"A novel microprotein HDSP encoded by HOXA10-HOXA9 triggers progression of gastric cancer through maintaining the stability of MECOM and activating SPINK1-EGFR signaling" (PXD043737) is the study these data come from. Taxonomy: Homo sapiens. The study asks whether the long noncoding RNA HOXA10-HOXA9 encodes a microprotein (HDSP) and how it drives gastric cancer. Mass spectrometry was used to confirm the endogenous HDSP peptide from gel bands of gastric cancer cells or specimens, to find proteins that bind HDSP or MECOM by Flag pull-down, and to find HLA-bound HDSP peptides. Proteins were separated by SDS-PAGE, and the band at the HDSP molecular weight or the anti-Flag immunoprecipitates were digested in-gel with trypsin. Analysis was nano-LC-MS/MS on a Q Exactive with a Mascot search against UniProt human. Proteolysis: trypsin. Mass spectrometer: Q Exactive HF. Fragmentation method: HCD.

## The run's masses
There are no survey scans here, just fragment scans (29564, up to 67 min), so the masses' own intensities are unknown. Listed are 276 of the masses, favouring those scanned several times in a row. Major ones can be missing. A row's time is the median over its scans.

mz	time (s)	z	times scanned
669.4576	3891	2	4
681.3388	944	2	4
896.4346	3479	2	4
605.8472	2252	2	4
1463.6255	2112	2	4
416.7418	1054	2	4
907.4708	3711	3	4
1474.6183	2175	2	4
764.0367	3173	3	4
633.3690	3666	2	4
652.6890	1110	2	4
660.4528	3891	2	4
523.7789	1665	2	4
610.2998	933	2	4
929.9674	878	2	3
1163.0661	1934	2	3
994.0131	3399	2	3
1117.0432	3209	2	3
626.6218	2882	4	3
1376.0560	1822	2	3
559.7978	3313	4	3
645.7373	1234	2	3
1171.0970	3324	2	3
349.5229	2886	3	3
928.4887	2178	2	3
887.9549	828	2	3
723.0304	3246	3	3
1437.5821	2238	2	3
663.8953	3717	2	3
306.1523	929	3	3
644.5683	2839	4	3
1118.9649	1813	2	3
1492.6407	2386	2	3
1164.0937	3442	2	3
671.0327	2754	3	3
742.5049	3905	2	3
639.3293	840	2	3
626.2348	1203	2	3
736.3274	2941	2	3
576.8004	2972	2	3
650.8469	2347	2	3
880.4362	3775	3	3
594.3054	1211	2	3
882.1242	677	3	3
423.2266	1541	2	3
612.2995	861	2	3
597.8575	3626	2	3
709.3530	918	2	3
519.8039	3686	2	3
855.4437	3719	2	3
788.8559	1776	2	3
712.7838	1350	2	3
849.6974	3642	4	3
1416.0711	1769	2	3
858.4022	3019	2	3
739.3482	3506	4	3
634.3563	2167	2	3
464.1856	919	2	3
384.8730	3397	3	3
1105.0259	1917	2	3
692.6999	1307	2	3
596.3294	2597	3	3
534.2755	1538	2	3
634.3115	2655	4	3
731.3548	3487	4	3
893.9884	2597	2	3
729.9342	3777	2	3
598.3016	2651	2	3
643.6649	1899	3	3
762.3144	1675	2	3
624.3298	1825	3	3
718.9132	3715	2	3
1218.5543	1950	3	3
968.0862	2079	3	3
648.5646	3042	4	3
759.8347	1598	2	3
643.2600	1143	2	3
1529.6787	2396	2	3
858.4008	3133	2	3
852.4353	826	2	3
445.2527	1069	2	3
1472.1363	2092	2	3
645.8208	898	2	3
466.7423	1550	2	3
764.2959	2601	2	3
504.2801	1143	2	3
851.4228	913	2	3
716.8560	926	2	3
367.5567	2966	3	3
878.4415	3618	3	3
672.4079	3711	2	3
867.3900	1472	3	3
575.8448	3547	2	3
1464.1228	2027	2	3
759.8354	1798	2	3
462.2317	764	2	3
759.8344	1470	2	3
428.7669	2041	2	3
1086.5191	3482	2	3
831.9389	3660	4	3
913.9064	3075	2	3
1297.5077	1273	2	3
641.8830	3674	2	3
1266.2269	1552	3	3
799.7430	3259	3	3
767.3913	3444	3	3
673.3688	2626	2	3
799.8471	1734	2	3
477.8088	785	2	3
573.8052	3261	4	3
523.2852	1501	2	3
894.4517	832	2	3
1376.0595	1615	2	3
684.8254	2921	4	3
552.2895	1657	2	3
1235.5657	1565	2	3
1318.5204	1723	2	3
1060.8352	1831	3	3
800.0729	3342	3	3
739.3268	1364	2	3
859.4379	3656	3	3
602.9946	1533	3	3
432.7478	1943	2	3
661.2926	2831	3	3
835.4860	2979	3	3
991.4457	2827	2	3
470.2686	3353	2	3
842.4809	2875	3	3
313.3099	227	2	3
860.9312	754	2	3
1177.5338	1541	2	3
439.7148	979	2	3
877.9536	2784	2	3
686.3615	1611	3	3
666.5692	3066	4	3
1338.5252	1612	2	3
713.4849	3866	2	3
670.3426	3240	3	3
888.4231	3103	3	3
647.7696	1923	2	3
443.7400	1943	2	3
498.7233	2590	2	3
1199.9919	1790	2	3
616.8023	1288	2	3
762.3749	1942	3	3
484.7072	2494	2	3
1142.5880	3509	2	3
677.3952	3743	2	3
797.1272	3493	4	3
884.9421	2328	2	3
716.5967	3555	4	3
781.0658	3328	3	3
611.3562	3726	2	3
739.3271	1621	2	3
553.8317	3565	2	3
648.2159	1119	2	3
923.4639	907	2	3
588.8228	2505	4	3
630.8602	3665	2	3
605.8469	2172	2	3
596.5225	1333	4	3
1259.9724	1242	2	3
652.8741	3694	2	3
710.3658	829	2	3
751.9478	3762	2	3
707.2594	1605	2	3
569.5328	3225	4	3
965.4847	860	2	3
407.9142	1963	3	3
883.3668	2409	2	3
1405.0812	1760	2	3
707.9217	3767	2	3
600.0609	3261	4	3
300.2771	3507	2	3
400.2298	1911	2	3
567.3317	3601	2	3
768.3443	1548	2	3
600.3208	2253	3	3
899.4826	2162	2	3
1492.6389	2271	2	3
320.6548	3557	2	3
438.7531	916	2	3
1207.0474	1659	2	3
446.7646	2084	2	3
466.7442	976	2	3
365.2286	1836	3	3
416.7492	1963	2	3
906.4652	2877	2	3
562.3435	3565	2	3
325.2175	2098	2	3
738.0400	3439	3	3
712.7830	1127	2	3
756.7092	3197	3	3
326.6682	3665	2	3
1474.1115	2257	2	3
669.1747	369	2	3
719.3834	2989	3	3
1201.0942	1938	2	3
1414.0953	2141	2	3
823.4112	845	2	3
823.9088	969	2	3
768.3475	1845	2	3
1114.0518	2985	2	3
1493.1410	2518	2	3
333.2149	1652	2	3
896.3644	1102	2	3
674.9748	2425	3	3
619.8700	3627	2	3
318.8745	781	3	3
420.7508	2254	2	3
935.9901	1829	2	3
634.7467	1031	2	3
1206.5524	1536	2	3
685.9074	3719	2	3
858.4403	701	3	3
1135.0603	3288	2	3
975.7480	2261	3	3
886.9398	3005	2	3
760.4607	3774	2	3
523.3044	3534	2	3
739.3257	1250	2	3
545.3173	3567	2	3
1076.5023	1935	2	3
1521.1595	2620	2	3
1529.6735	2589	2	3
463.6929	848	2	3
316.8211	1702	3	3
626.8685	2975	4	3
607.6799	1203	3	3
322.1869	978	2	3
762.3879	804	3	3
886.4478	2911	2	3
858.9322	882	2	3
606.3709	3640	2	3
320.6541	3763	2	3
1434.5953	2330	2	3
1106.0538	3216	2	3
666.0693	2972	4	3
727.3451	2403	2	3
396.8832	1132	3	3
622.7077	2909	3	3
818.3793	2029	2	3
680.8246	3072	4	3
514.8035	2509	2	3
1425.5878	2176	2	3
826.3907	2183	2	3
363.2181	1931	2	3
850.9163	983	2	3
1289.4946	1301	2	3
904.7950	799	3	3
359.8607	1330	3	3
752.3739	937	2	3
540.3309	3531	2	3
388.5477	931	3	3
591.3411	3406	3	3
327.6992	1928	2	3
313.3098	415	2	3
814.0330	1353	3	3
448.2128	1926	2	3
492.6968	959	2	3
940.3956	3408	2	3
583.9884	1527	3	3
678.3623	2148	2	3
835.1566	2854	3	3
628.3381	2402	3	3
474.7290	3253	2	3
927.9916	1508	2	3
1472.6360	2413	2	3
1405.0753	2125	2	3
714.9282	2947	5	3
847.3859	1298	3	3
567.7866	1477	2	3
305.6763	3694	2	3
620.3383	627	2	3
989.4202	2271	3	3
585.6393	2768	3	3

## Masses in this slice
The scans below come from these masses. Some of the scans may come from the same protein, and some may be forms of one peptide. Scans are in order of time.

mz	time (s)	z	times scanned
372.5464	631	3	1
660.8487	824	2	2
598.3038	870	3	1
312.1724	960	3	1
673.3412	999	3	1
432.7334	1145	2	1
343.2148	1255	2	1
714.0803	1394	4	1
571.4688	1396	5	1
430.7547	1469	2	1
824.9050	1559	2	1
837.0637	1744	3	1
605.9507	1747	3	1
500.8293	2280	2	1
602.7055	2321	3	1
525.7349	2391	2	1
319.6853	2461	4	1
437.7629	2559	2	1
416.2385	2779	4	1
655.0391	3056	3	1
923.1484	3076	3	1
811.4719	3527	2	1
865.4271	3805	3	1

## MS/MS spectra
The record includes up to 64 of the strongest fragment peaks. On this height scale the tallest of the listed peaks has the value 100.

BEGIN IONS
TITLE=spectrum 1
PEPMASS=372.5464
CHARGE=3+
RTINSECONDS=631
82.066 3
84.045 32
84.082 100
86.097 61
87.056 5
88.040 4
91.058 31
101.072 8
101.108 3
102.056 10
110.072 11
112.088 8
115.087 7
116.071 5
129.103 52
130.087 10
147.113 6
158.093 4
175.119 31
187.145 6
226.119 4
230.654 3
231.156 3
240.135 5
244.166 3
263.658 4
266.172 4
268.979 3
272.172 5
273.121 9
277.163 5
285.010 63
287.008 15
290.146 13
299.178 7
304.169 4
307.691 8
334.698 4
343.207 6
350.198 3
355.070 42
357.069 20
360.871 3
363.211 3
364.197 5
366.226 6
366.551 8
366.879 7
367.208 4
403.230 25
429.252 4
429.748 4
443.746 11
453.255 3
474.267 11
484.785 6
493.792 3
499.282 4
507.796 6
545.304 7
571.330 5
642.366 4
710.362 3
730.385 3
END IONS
Assignments:
- y1 +R, 175.119
- y2 +D, 290.146
- y3 +L, 403.230
- y4 +A, 474.267
- y5 +A, 545.304
- y7 +GQ, 730.385
- y8(2+) +R, 443.746
- y9(2+) +K, 507.796
- b5, 571.330
- b6 +A, 642.366
- y1-17, 158.093
- y2-17, 273.121
- y9-17(2+), 499.282
- b5-18(2+), 277.163
- Q-17 immonium, 84.045
- K-17 immonium, 84.082
- L/I immonium, 86.097
- D immonium, 88.040
- Q immonium, 101.072
- K immonium, 101.108
- R-17 immonium, 112.088
Likeliest peptide: TKRGQAALDR, 0.99
From: Large ribosomal subunit protein uL13 (RPL13A, P40429)

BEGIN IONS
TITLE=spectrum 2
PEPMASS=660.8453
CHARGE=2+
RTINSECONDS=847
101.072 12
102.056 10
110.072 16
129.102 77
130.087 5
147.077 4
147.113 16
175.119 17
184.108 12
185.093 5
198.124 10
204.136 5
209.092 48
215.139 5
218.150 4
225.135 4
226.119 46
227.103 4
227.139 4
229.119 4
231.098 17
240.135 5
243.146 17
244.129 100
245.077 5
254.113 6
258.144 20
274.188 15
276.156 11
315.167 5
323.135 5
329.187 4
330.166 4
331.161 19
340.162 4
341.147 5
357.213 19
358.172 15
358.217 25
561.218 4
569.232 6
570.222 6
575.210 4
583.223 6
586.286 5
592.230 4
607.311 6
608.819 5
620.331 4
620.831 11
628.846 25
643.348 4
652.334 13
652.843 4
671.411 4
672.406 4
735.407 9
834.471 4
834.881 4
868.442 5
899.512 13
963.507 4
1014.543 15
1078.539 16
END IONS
Assignments:
- y1 +K, 147.113
- y2 +E, 276.156
- y5 +AM[+15.9949]I, 607.311
- y6 +K, 735.407
- y7 +V, 834.471
- y8 +E, 963.507
- y9 +D, 1078.539
- b2 +NK, 243.146
- b3 +D, 358.172
- b5 +EV, 586.286
- y1-18, 129.102
- y1-17, 130.087
- y2-18, 258.144
- y6-64, 671.411
- y9-64, 1014.543
- b2-18, 225.135
- b2-17, 226.119
- b3-18, 340.162
- b3-17, 341.147
- p-64(2+), 628.846
- p-17(2+), 652.334
- internal EVK, 357.213
- E immonium, 102.056
Likeliest peptide: NKDEVKAM[+15.9949]IEK, 0.99
From: Poly [ADP-ribose] polymerase 1 (PARP1, P09874)

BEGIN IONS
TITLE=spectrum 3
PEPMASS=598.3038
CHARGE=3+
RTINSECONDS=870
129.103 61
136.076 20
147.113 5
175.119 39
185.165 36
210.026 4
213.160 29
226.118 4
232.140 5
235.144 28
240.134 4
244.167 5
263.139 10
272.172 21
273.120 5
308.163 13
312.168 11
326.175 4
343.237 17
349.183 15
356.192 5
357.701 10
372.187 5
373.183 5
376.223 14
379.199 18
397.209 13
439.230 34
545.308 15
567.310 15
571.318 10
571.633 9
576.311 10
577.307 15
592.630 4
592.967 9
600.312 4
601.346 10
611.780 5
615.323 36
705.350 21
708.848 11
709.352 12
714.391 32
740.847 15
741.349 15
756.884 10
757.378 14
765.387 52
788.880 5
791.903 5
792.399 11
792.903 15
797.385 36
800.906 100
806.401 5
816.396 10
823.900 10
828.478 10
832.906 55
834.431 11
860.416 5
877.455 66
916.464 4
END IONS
Assignments:
- y1 +R, 175.119
- y3 +SS, 349.183
- y5 +VQ, 576.311
- y6 +E, 705.350
- y12(2+), 740.847
- y13(2+) +L, 797.385
- y14(2+) +A, 832.906
- y12-64(2+), 708.848
- y13-64(2+), 765.387
- y13-17(2+), 788.880
- y14-64(2+), 800.906
- y14-18(2+), 823.900
- b13-18(2+), 757.378
- p-17(3+), 592.630
- p-17(3+) M+1, 592.967
- y12-64(2+) M+1, 709.352
- y12(2+) M+1, 741.349
Likeliest peptide: KALSRQEM[+15.9949]QEVQSSR, 0.99
From: Heterogeneous nuclear ribonucleoproteins A2/B1 (HNRNPA2B1, P22626)

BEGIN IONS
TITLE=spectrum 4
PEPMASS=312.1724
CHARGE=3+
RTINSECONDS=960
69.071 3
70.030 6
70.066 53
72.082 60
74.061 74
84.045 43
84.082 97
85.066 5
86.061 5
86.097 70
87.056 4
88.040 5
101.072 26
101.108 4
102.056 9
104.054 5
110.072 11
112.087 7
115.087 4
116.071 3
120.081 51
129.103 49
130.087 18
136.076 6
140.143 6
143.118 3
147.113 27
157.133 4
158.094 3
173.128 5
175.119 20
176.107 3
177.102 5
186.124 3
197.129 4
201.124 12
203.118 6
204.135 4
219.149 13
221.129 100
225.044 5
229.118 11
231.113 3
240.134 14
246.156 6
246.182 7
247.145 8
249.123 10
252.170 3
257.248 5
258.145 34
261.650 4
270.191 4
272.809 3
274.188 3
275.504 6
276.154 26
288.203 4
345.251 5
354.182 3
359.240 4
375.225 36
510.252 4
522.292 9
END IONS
Assignments:
- y1 +K, 147.113
- y1(2+), 74.061
- y4(2+) +NFA, 240.134
- b2 +EV, 229.118
- y1-18, 129.103
- y1-17, 130.087
- a1, 102.056
- a2, 201.124
- V immonium, 72.082
- E-18 immonium, 84.045
- K-17 immonium, 84.082
- N immonium, 87.056
- Q immonium, 101.072
- K immonium, 101.108
- F immonium, 120.081
Likeliest peptide: EVVQNFAK, 0.30
From: Coactosin-like protein (COTL1, Q14019), if the peptide is right

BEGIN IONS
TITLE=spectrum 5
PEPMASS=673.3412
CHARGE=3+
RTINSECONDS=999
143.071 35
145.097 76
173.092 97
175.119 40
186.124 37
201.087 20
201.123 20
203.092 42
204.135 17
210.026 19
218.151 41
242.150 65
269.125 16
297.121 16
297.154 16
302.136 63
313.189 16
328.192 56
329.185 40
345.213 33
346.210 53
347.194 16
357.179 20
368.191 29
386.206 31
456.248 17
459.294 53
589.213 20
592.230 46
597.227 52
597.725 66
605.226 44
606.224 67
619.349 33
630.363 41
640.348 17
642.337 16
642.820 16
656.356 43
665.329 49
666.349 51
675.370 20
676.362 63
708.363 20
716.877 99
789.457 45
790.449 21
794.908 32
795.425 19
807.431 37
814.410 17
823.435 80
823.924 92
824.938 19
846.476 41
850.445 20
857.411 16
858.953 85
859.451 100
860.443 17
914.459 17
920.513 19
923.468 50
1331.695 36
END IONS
Assignments:
- y1 +K[+57.0215], 204.135
- y5, 619.349
- y6 +G, 676.362
- y7 +I, 789.457
- y8 +G, 846.476
- y13, 1331.695
- y13(2+), 666.349
- y14(2+) +T, 716.877
- y16(2+) +GV, 794.908
- y17(2+) +G, 823.435
- y18(2+) +A, 858.953
- y19(2+) +E, 923.468
- b2 +TA, 173.092
- b3 +E, 302.136
- y1-18, 186.124
- y3-18, 386.206
- y14-17(2+), 708.363
- y17-18(2+), 814.410
- y18-17(2+), 850.445
- y19-18(2+), 914.459
- a2, 145.097
- internal KAE, 329.185
- y18(2+) M+1, 859.451
Likeliest peptide: TAEAGGVTGKGQDGIGSKAEK[+57.0215], 0.35 / TAEAGGVTGKGQDGIGSK[+57.0215]AEK, 0.35
The doubt is over which residue is modified.
From: Poly [ADP-ribose] polymerase 1 (PARP1, P09874), if the peptide is right

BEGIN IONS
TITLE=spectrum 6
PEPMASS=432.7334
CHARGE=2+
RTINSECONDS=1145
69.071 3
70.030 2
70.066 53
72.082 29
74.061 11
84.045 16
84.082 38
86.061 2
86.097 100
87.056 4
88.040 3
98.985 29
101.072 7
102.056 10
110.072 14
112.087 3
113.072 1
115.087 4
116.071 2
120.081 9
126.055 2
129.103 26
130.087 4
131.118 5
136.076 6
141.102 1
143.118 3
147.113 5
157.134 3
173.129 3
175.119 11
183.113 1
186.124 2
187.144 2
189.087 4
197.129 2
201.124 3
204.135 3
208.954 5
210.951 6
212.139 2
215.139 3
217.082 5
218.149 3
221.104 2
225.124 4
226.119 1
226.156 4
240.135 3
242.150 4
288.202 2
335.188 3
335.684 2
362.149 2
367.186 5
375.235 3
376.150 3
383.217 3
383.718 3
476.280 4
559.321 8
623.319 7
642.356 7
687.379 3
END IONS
Assignments:
- y1 +R, 175.119
- y2 +L, 288.202
- y3 +S, 375.235
- y4 +T, 476.280
- b2-18, 240.135
- T immonium, 74.061
- E-18 immonium, 84.045
- K-17 immonium, 84.082
- L/I immonium, 86.097
- E immonium, 102.056
- R-17 immonium, 112.087
Likeliest peptide: KEMTSLR, 0.50
From: ATP-binding cassette sub-family C member 8 (ABCC8, Q09428), if the peptide is right

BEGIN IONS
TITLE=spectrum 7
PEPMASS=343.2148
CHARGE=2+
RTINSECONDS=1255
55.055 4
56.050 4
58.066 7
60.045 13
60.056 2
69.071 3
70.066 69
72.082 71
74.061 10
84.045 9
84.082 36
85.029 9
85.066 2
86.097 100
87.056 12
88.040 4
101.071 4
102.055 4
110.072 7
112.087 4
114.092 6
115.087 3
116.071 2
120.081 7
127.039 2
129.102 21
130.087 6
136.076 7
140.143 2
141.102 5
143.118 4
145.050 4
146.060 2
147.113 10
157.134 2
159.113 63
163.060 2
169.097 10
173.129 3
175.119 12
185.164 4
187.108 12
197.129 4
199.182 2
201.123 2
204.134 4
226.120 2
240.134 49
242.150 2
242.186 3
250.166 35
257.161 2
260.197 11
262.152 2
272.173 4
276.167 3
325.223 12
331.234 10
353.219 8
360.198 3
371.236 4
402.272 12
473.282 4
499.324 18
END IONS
Assignments:
- y1 +K, 147.113
- y2 +L, 260.197
- y3 +A, 331.234
- y4 +A, 402.272
- y5 +P, 499.324
- y5(2+), 250.166
- b2 +SV, 187.108
- y1-18, 129.102
- y1-17, 130.087
- y2-18, 242.186
- b2-18, 169.097
- a1, 60.045
- a2, 159.113
- internal VP, 197.129
- internal PAA, 240.134
- internal PAAL, 353.219
- P immonium, 70.066
- V immonium, 72.082
- K-17 immonium, 84.082
- L/I immonium, 86.097
Likeliest peptide: SVPAALK, 0.95
From: Fibronectin type-III domain-containing protein 3A (FNDC3A, Q9Y2H6)

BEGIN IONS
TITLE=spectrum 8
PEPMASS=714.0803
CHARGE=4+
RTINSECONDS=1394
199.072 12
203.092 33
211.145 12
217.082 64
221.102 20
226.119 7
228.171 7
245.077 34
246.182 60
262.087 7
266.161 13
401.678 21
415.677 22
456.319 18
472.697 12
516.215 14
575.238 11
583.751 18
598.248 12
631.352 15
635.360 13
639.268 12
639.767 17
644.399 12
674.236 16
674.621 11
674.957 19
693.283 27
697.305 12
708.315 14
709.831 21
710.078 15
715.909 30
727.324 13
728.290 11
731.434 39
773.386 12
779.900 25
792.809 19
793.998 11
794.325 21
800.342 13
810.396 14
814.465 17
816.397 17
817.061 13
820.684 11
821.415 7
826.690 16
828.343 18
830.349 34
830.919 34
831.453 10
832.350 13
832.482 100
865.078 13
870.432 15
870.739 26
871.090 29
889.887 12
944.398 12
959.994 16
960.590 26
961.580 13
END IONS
Assignments:
- y2 +VK, 246.182
- y4 +PI, 456.319
- y6 +TS, 644.399
- y7 +S, 731.434
- y8 +T, 832.482
- y9 +K, 960.590
- y12(2+) +ATH, 635.360
- y14(2+) +C[+57.0215]E, 779.900
- y22(3+), 870.432
- b2 +DE, 245.077
- b5 +YER, 693.283
- b6 +H, 830.349
- b6(2+), 415.677
- b7 +N, 944.398
- b7(2+), 472.697
- b8(2+) +S, 516.215
- b11(2+) +YTC[+57.0215], 728.290
- b12(2+) +E, 792.809
- b16(3+), 674.621
- b17(3+) +T, 708.315
- b21(3+), 832.350
- y2-18, 228.171
- y8-18, 814.465
- y15-18(2+), 821.415
- b10-18(2+), 639.268
- b10-17(2+), 639.767
- a2, 217.082
- p-17(4+), 709.831
- internal PI, 211.145
- internal TC[+57.0215], 262.087
- internal HK, 266.161
- b16(3+) M+1, 674.957
- p-17(4+) M+1, 710.078
Likeliest peptide: DEYERHNSYTC[+57.0215]EATHKTSTSPIVK, 0.99

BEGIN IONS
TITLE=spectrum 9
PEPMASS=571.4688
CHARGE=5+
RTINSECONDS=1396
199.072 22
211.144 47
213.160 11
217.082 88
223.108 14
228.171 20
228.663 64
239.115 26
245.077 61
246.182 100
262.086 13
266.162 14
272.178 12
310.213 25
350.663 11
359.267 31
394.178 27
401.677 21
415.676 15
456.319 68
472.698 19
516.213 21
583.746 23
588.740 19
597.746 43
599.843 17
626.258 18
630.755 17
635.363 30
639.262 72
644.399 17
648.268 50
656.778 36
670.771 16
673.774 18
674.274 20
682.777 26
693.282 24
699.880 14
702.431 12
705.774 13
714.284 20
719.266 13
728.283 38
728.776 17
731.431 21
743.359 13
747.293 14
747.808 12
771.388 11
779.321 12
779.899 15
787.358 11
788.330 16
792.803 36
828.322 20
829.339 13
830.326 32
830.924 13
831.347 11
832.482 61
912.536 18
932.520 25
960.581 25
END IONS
Same neutral mass as scan 8, at another charge and at about the same time. The peaks in common include scan 8's y2, y4, y6, y7, y8, y9, y12(2+) and y14(2+).
Assignments:
- y2 +VK, 246.182
- y3 +I, 359.267
- y4 +P, 456.319
- y4(2+), 228.663
- y5(2+) +S, 272.178
- y6 +T, 644.399
- y7 +S, 731.431
- y8 +T, 832.482
- y9 +K, 960.581
- y11(2+) +TH, 599.843
- y12(2+) +A, 635.363
- y13(2+) +E, 699.880
- y14(2+) +C[+57.0215], 779.899
- b2 +DE, 245.077
- b5 +YER, 693.282
- b6(2+) +H, 415.676
- b7(2+) +N, 472.698
- b8(2+) +S, 516.213
- b9(2+) +Y, 597.746
- b10(2+) +T, 648.268
- b11(2+) +C[+57.0215], 728.283
- b12(2+) +E, 792.803
- b13(2+) +A, 828.322
- y2-18, 228.171
- y14-17(2+), 771.388
- b9-18(2+), 588.740
- b10-18(2+), 639.262
- a2, 217.082
- internal PI, 211.144
- internal IV, 213.160
- internal TH, 239.115
- internal TC[+57.0215], 262.086
- internal HK, 266.162
- internal PIV, 310.213
Likeliest peptide: DEYERHNSYTC[+57.0215]EATHKTSTSPIVK, 0.99

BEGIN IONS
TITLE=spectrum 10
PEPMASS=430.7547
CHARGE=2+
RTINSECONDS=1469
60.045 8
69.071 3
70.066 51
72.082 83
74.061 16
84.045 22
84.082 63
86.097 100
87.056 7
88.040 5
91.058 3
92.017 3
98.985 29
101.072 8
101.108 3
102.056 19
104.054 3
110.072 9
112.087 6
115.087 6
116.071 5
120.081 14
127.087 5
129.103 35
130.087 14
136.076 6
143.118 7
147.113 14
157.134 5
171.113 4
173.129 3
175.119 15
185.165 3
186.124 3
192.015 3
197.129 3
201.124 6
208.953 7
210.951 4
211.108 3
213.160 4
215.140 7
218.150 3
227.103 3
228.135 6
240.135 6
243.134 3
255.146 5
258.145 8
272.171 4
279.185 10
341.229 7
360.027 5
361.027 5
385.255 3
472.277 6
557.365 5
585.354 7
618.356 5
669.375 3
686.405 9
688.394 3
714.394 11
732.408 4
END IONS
Assignments:
- y1 +K, 147.113
- b3 +ALR, 341.229
- b4 +M, 472.277
- b5 +L, 585.354
- b6 +E, 714.394
- y1-18, 129.103
- y1-17, 130.087
- y2-18, 258.145
- a2, 157.134
- a6, 686.405
- E-18 immonium, 84.045
- K-17 immonium, 84.082
- L/I immonium, 86.097
- K immonium, 101.108
- E immonium, 102.056
- M immonium, 104.054
- R-17 immonium, 112.087
Likeliest peptide: ALRMLEK, 0.80

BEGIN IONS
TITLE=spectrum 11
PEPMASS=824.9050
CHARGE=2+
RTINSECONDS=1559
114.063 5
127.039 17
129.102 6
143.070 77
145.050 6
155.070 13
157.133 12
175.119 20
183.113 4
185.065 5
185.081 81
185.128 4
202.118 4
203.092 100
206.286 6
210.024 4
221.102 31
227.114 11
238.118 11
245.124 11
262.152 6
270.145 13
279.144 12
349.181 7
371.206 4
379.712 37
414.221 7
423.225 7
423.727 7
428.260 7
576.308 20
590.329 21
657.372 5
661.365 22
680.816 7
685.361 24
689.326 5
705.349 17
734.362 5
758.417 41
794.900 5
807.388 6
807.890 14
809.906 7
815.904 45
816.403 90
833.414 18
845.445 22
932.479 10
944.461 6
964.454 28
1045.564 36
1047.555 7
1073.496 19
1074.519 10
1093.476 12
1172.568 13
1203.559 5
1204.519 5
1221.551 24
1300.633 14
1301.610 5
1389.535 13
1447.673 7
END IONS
Against scan 3, the neutral mass is about 144.09 Da lighter. Recurring here: scan 3's y1, y3, y5 and y6.
Assignments:
- y1 +R, 175.119
- y2 +S, 262.152
- y3 +S, 349.181
- y5 +VQ, 576.308
- y6 +E, 705.349
- y7 +Q, 833.414
- y8 +M, 964.454
- y9 +E, 1093.476
- y10 +Q, 1221.551
- y11(2+) +R, 689.326
- b2 +AL, 185.128
- b4 +SR, 428.260
- b6 +QE, 685.361
- b7 +M, 816.403
- b8 +Q, 944.461
- b9 +E, 1073.496
- b10 +V, 1172.568
- b11 +Q, 1300.633
- y2-17, 245.124
- y10-18, 1203.559
- y10-17, 1204.519
- y11-17(2+), 680.816
- y12-17, 1447.673
- a2, 157.133
- p-18(2+), 815.904
Likeliest peptide: ALSRQEMQEVQSSR, 0.99
From: Heterogeneous nuclear ribonucleoproteins A2/B1 (HNRNPA2B1, P22626)

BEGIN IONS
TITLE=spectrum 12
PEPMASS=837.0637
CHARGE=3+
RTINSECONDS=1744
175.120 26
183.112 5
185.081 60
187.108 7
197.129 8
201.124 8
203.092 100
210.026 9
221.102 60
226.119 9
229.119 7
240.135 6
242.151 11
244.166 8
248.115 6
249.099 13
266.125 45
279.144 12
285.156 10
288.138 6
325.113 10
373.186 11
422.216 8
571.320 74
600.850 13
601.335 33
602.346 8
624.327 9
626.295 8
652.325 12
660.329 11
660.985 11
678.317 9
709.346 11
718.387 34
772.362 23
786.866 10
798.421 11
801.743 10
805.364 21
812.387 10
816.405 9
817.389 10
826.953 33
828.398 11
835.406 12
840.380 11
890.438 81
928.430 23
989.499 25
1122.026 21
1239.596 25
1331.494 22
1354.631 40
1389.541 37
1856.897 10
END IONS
Assignments: none
Likeliest peptide: no reliable match

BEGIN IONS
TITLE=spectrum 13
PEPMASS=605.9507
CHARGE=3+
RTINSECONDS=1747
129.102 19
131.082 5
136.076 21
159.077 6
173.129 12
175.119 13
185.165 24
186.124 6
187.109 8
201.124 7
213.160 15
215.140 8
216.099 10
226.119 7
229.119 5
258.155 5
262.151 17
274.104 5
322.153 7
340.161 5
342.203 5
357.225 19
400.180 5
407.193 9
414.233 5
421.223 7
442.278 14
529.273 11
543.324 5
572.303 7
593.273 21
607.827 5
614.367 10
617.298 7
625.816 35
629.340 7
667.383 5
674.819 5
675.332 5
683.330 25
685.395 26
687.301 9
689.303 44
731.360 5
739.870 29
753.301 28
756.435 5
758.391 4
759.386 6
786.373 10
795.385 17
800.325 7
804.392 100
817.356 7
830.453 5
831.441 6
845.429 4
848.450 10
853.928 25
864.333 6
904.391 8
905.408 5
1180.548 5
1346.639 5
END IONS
Assignments:
- y1 +R, 175.119
- y2 +M[+15.9949], 322.153
- y3 +V, 421.223
- y5 +GD, 593.273
- y6 +C[+57.0215], 753.301
- b2 +TG, 159.077
- b3 +D, 274.104
- b6 +GKI, 572.303
- b7 +L, 685.395
- b8 +Y, 848.450
- y2-64, 258.155
- y3-64, 357.225
- y5-64, 529.273
- y7-17, 864.333
- y8-64, 904.391
- y10-64, 1180.548
- b7-18, 667.383
- b8-18, 830.453
- b13-18(2+), 689.303
- a2, 131.082
- internal DGKI, 414.233
- Y immonium, 136.076
Likeliest peptide: TGDGKILYSQC[+57.0215]GDVM[+15.9949]R, 0.99
From: Myosin light polypeptide 6 (MYL6, P60660)

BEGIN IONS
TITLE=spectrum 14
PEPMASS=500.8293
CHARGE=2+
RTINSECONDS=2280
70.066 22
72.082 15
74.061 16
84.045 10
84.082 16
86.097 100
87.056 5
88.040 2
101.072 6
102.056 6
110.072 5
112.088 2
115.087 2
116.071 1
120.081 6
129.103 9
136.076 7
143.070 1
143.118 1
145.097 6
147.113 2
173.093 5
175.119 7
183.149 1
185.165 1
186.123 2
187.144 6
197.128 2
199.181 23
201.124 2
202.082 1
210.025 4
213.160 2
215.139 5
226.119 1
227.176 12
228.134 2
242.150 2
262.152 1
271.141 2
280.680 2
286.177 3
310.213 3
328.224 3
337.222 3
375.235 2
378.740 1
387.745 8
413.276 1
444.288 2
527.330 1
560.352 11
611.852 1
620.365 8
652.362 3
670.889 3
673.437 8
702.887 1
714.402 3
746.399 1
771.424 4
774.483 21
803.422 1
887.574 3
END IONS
Assignments:
- y1 +R, 175.119
- y2 +S, 262.152
- y3 +L, 375.235
- y5 +GK, 560.352
- y5(2+), 280.680
- y6 +L, 673.437
- y6(2+), 337.222
- y7 +T, 774.483
- y7(2+), 387.745
- y8 +L, 887.574
- y8(2+), 444.288
- b2 +IL, 227.176
- b3 +T, 328.224
- y7-18(2+), 378.740
- b3-18, 310.213
- a2, 199.181
- internal GK, 186.123
- internal LT-28, 187.144
- internal LT-18, 197.128
- internal LS, 201.124
- internal LT, 215.139
- T immonium, 74.061
- K-17 immonium, 84.082
- L/I immonium, 86.097
- R-17 immonium, 112.088
Likeliest peptide: ILTLGKLSR, 0.99
From: Poly [ADP-ribose] polymerase 1 (PARP1, P09874)

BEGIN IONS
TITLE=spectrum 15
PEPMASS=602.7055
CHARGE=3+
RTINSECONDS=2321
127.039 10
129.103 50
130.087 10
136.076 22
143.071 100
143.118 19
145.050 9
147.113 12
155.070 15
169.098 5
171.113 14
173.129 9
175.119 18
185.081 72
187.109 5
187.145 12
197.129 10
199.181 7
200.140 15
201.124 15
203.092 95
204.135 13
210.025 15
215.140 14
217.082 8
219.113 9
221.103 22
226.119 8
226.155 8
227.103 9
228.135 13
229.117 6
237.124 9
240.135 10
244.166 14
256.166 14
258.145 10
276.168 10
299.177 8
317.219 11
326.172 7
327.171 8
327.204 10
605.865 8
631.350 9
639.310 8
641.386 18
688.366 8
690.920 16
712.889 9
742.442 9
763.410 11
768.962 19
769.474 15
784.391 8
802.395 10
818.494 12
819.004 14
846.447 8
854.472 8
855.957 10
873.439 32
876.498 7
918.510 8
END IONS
Assignments:
- y1 +K, 147.113
- y3(2+) +IL, 187.145
- y11(2+), 605.865
- y12(2+) +A, 641.386
- y13(2+) +V, 690.920
- y15(2+) +GV, 768.962
- y16(2+) +V, 818.494
- b2 +AV, 171.113
- b4 +VG, 327.204
- y1-18, 129.103
- y1-17, 130.087
- a2, 143.118
Likeliest peptide: AVVGVVAGGGRIDK[+57.0215]PILK, 0.25 / AVVGVVAGGGRIDKPILK[+57.0215], 0.05
The doubt is over which residue is modified.
From: Large ribosomal subunit protein uL2 (RPL8, P62917), if the peptide is right

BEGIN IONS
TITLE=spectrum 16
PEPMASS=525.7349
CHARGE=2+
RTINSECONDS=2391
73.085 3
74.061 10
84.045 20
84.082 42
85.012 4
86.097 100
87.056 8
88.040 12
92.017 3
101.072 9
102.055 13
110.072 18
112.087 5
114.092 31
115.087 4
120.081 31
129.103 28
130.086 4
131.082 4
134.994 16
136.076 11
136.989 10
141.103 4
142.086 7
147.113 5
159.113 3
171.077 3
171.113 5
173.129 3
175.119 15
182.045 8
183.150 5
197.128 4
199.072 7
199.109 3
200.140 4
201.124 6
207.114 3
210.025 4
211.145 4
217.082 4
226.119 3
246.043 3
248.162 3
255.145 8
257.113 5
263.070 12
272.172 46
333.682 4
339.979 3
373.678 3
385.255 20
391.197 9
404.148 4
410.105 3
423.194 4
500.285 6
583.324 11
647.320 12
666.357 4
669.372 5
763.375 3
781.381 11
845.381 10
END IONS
Assignments:
- y1 +R, 175.119
- y2 +P, 272.172
- y3 +L, 385.255
- y4 +D, 500.285
- y5 +M[+15.9949], 647.320
- b1 +[+42.0106]-V, 142.086
- b2 +D, 257.113
- b3 +M[+15.9949], 404.148
- y2-17, 255.145
- y5-64, 583.324
- y7-64, 845.381
- a1, 114.092
- internal DM[+15.9949]M[+15.9949], 410.105
- L/I immonium, 86.097
- D immonium, 88.040
- R-17 immonium, 112.087
Likeliest peptide: [+42.0106]-VDM[+15.9949]M[+15.9949]DLPR, 0.99
From: Replication protein A 14 kDa subunit (RPA3, P35244)

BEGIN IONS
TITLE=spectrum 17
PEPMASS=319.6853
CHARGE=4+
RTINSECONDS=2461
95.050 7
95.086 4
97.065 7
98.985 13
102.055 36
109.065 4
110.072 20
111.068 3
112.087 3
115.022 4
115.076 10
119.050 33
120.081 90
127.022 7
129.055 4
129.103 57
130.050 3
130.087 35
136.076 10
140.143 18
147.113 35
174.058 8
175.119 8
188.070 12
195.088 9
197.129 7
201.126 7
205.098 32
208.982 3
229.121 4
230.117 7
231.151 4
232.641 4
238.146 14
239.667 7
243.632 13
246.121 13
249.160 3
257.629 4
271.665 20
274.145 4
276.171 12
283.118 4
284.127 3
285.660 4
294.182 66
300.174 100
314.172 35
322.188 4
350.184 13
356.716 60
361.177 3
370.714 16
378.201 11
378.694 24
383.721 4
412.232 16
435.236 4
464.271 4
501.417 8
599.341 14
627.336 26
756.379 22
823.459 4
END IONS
Assignments:
- y1 +K, 147.113
- y2 +F, 294.182
- b4, 464.271
- b4(2+), 232.641
- b5 +Y, 627.336
- b5(2+), 314.172
- b6(2+) +I, 370.714
- b7(2+) +E, 435.236
- y1-18, 129.103
- y1-17, 130.087
- y2-18, 276.171
- a5, 599.341
- E immonium, 102.055
- H immonium, 110.072
- R-17 immonium, 112.087
- F immonium, 120.081
- Y immonium, 136.076
Likeliest peptide: IGHRYIEIFK, 0.99
From: Heterogeneous nuclear ribonucleoprotein H (HNRNPH1, P31943) (or a close relative)

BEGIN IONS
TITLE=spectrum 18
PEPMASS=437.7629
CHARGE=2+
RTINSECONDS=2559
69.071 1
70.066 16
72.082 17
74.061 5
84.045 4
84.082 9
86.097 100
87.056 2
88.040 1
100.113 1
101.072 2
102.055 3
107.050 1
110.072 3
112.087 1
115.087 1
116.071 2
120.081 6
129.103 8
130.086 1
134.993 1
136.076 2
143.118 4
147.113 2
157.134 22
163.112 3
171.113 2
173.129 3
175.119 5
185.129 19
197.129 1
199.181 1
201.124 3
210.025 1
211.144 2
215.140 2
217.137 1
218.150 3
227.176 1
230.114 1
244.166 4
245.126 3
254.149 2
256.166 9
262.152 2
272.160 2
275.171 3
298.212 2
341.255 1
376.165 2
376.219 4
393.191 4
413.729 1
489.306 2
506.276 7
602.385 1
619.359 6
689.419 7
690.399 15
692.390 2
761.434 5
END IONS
Assignments:
- y1 +R, 175.119
- y4 +M[+15.9949]LA, 506.276
- y5 +L, 619.359
- y6 +A, 690.399
- y7 +A, 761.434
- b2 +IA, 185.129
- b3 +A, 256.166
- y4-17(2+), 245.126
- a2, 157.134
- L/I immonium, 86.097
- R-17 immonium, 112.087
Likeliest peptide: IAALM[+15.9949]LAR, 0.95
From: Coiled-coil domain-containing protein 177 (CCDC177, Q9NQR7)
Likely co-fragmented peptide: ALSLLTGAK (2+), giving y1 147.113, y2 218.150, b3 272.160, y3 275.171, y4 376.219, y5 489.306, y6 602.385, y7 689.419

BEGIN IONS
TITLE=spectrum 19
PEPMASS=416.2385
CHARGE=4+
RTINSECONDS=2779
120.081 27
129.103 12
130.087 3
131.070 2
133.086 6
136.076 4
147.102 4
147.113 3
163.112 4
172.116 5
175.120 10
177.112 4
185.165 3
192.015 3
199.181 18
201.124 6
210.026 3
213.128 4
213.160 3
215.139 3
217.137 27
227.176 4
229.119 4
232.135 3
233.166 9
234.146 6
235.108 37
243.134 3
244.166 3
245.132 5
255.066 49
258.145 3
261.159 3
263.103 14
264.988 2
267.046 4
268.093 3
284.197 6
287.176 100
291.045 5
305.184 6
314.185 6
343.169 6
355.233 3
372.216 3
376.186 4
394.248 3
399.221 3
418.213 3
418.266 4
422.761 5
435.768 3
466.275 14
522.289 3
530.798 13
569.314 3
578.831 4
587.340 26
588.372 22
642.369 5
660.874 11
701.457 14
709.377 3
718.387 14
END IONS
Assignments:
- y1 +R, 175.120
- y6(2+), 394.248
- y7(2+) +G, 422.761
- y8(2+) +S, 466.275
- y9(2+) +E, 530.798
- y10(2+) +L, 587.340
- y11(2+) +F, 660.874
- y12(2+) +D, 718.387
- b2 +LI, 227.176
- y5-17, 642.369
- y9-17(2+), 522.289
- y10-17(2+), 578.831
- y12-18(2+), 709.377
- a2, 199.181
- internal IDF, 376.186
- F immonium, 120.081
Likeliest peptide: LIDFLESGKTNLRR, 0.99
From: Probable ATP-dependent RNA helicase DDX17 (DDX17, Q92841)

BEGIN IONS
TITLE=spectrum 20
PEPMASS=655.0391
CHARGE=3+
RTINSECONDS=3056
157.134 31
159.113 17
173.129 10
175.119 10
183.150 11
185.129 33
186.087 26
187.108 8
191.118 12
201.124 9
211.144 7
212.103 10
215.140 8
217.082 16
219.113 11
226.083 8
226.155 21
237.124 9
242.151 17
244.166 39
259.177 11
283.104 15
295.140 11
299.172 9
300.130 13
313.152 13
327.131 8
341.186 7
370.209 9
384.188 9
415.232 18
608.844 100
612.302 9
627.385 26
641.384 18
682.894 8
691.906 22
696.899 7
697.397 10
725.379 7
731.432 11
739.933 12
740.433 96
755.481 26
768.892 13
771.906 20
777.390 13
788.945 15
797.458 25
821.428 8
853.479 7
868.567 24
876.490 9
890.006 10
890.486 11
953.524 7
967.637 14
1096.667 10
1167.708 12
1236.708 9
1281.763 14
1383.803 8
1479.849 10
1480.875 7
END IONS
Assignments:
- y2 +PK, 244.166
- y4 +GN, 415.232
- y6 +VL, 627.385
- y7 +K, 755.481
- y8 +L, 868.567
- y9 +V, 967.637
- y10 +E, 1096.667
- y11 +A, 1167.708
- y12 +N, 1281.763
- y12(2+), 641.384
- y13(2+) +T, 691.906
- y14 +P, 1479.849
- y14(2+), 740.433
- y15(2+) +N, 797.458
- y17(2+) +GQ, 890.006
- b2 +AL, 185.129
- b3 +G, 242.151
- b4 +Q, 370.209
- y2-18, 226.155
- y3-17, 341.186
- y13-18(2+), 682.894
- y14-18(2+), 731.432
- y15-17(2+), 788.945
- a2, 157.134
- internal GQ, 186.087
- internal NP, 212.103
- internal NPT-18, 295.140
- internal LGQ, 299.172
- internal GQN, 300.130
- internal NPT, 313.152
- internal PTNA, 384.188
- internal PTNAEV, 612.302
Likeliest peptide: ALGQNPTNAEVLKVLGNPK, 0.99
From: Myosin light polypeptide 6 (MYL6, P60660) (or a close relative)

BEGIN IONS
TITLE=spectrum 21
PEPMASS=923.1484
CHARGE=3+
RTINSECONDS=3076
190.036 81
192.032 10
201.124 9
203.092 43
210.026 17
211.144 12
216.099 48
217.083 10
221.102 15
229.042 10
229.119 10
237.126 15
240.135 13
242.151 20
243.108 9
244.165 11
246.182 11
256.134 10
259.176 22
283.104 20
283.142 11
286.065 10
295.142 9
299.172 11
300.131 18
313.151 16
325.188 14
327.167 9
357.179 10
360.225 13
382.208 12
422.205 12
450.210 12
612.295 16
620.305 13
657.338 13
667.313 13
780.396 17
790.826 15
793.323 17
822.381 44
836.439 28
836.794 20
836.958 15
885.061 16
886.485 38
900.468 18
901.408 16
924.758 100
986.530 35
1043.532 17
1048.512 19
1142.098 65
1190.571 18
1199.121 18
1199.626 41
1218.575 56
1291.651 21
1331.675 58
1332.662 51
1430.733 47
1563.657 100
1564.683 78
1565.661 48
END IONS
Assignments: none
Likeliest peptide: no peptide assigned

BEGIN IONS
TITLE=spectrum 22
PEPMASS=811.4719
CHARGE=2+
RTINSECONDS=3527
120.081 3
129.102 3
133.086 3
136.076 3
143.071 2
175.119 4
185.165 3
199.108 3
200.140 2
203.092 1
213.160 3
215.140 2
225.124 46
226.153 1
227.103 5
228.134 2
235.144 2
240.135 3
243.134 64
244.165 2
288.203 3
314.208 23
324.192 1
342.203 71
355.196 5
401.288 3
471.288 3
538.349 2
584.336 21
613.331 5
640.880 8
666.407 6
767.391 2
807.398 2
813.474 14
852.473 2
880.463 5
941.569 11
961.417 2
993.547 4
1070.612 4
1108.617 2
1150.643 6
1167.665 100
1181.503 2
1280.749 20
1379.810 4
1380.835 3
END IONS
Assignments:
- y1 +R, 175.119
- y2 +L, 288.203
- y3 +I, 401.288
- y4 +H, 538.349
- y5 +Q, 666.407
- y6 +F, 813.474
- y7 +K, 941.569
- y7(2+), 471.288
- y8 +E, 1070.612
- y9 +P, 1167.665
- y9(2+), 584.336
- y10 +I, 1280.749
- y10(2+), 640.880
- y11 +V, 1379.810
- b2 +[+42.0106]-SL, 243.134
- b3 +V, 342.203
- y9-17, 1150.643
- b2-18, 225.124
- b3-18, 324.192
- a2, 215.140
- a3, 314.208
- internal LV-28, 185.165
- internal PE-28, 199.108
- internal LV, 213.160
- internal PE, 227.103
- internal PEK, 355.196
- F immonium, 120.081
Likeliest peptide: [+42.0106]-SLVIPEKFQHILR, 0.99
From: Small ribosomal subunit protein uS13 (RPS18, P62269)

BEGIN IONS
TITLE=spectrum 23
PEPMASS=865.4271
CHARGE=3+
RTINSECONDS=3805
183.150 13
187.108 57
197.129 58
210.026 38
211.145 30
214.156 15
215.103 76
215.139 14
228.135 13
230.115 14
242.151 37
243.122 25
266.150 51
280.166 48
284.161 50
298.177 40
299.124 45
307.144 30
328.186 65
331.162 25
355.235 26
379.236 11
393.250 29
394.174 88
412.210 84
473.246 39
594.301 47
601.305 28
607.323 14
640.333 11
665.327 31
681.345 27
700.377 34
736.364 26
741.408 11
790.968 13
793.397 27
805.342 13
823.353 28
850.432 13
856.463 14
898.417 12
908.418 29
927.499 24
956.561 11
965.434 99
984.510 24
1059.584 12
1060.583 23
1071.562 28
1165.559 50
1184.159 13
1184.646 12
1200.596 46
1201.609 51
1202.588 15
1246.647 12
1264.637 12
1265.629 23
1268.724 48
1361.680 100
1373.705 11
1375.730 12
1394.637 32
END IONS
Assignments: none
Likeliest peptide: none found

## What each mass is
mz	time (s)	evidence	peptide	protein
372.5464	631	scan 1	TKRGQAALDR	RPL13A
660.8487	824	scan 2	NKDEVKAM[+15.9949]IEK	PARP1
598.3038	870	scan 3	KALSRQEM[+15.9949]QEVQSSR	HNRNPA2B1
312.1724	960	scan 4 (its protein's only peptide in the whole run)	EVVQNFAK (only a guess)	COTL1, if the peptide is right (rests on one peptide)
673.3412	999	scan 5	TAEAGGVTGKGQDGIGSKAEK[+57.0215] (only a guess)	PARP1, if the peptide is right
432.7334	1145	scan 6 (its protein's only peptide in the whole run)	KEMTSLR (uncertain)	ABCC8, if the peptide is right (rests on one peptide)
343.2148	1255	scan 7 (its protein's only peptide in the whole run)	SVPAALK	FNDC3A (rests on one peptide)
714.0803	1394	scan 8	DEYERHNSYTC[+57.0215]EATHKTSTSPIVK	-
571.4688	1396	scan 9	DEYERHNSYTC[+57.0215]EATHKTSTSPIVK	-
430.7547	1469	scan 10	ALRMLEK (uncertain)	-
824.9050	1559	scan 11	ALSRQEMQEVQSSR	HNRNPA2B1
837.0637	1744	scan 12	unknown	-
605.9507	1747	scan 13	TGDGKILYSQC[+57.0215]GDVM[+15.9949]R	MYL6
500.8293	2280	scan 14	ILTLGKLSR	PARP1
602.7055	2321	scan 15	AVVGVVAGGGRIDK[+57.0215]PILK (only a guess)	RPL8, if the peptide is right
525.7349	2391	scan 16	[+42.0106]-VDM[+15.9949]M[+15.9949]DLPR	RPA3
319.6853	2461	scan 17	IGHRYIEIFK	HNRNPH1 (or a close relative)
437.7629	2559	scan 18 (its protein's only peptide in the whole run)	IAALM[+15.9949]LAR	CCDC177 (rests on one peptide)
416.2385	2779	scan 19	LIDFLESGKTNLRR	DDX17
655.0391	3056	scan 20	ALGQNPTNAEVLKVLGNPK	MYL6 (or a close relative)
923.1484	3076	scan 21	unknown	-
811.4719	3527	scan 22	[+42.0106]-SLVIPEKFQHILR	RPS18
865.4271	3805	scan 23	unknown	-

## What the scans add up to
- Scans 2 and 14: 2 peptides of Poly [ADP-ribose] polymerase 1 (PARP1, P09874). These scans cover residues 395-414 of its 1014 residues. Scan 5 may belong here too.
- Scans 3 and 11: 2 peptides of Heterogeneous nuclear ribonucleoproteins A2/B1 (HNRNPA2B1, P22626). These scans cover residues 186-200 of its 353 residues.
- Scans 13 and 20: 2 peptides of Myosin light polypeptide 6 (MYL6, P60660). These scans cover residues 22-56 of its 151 residues. 1 of the peptides could also come from a close relative.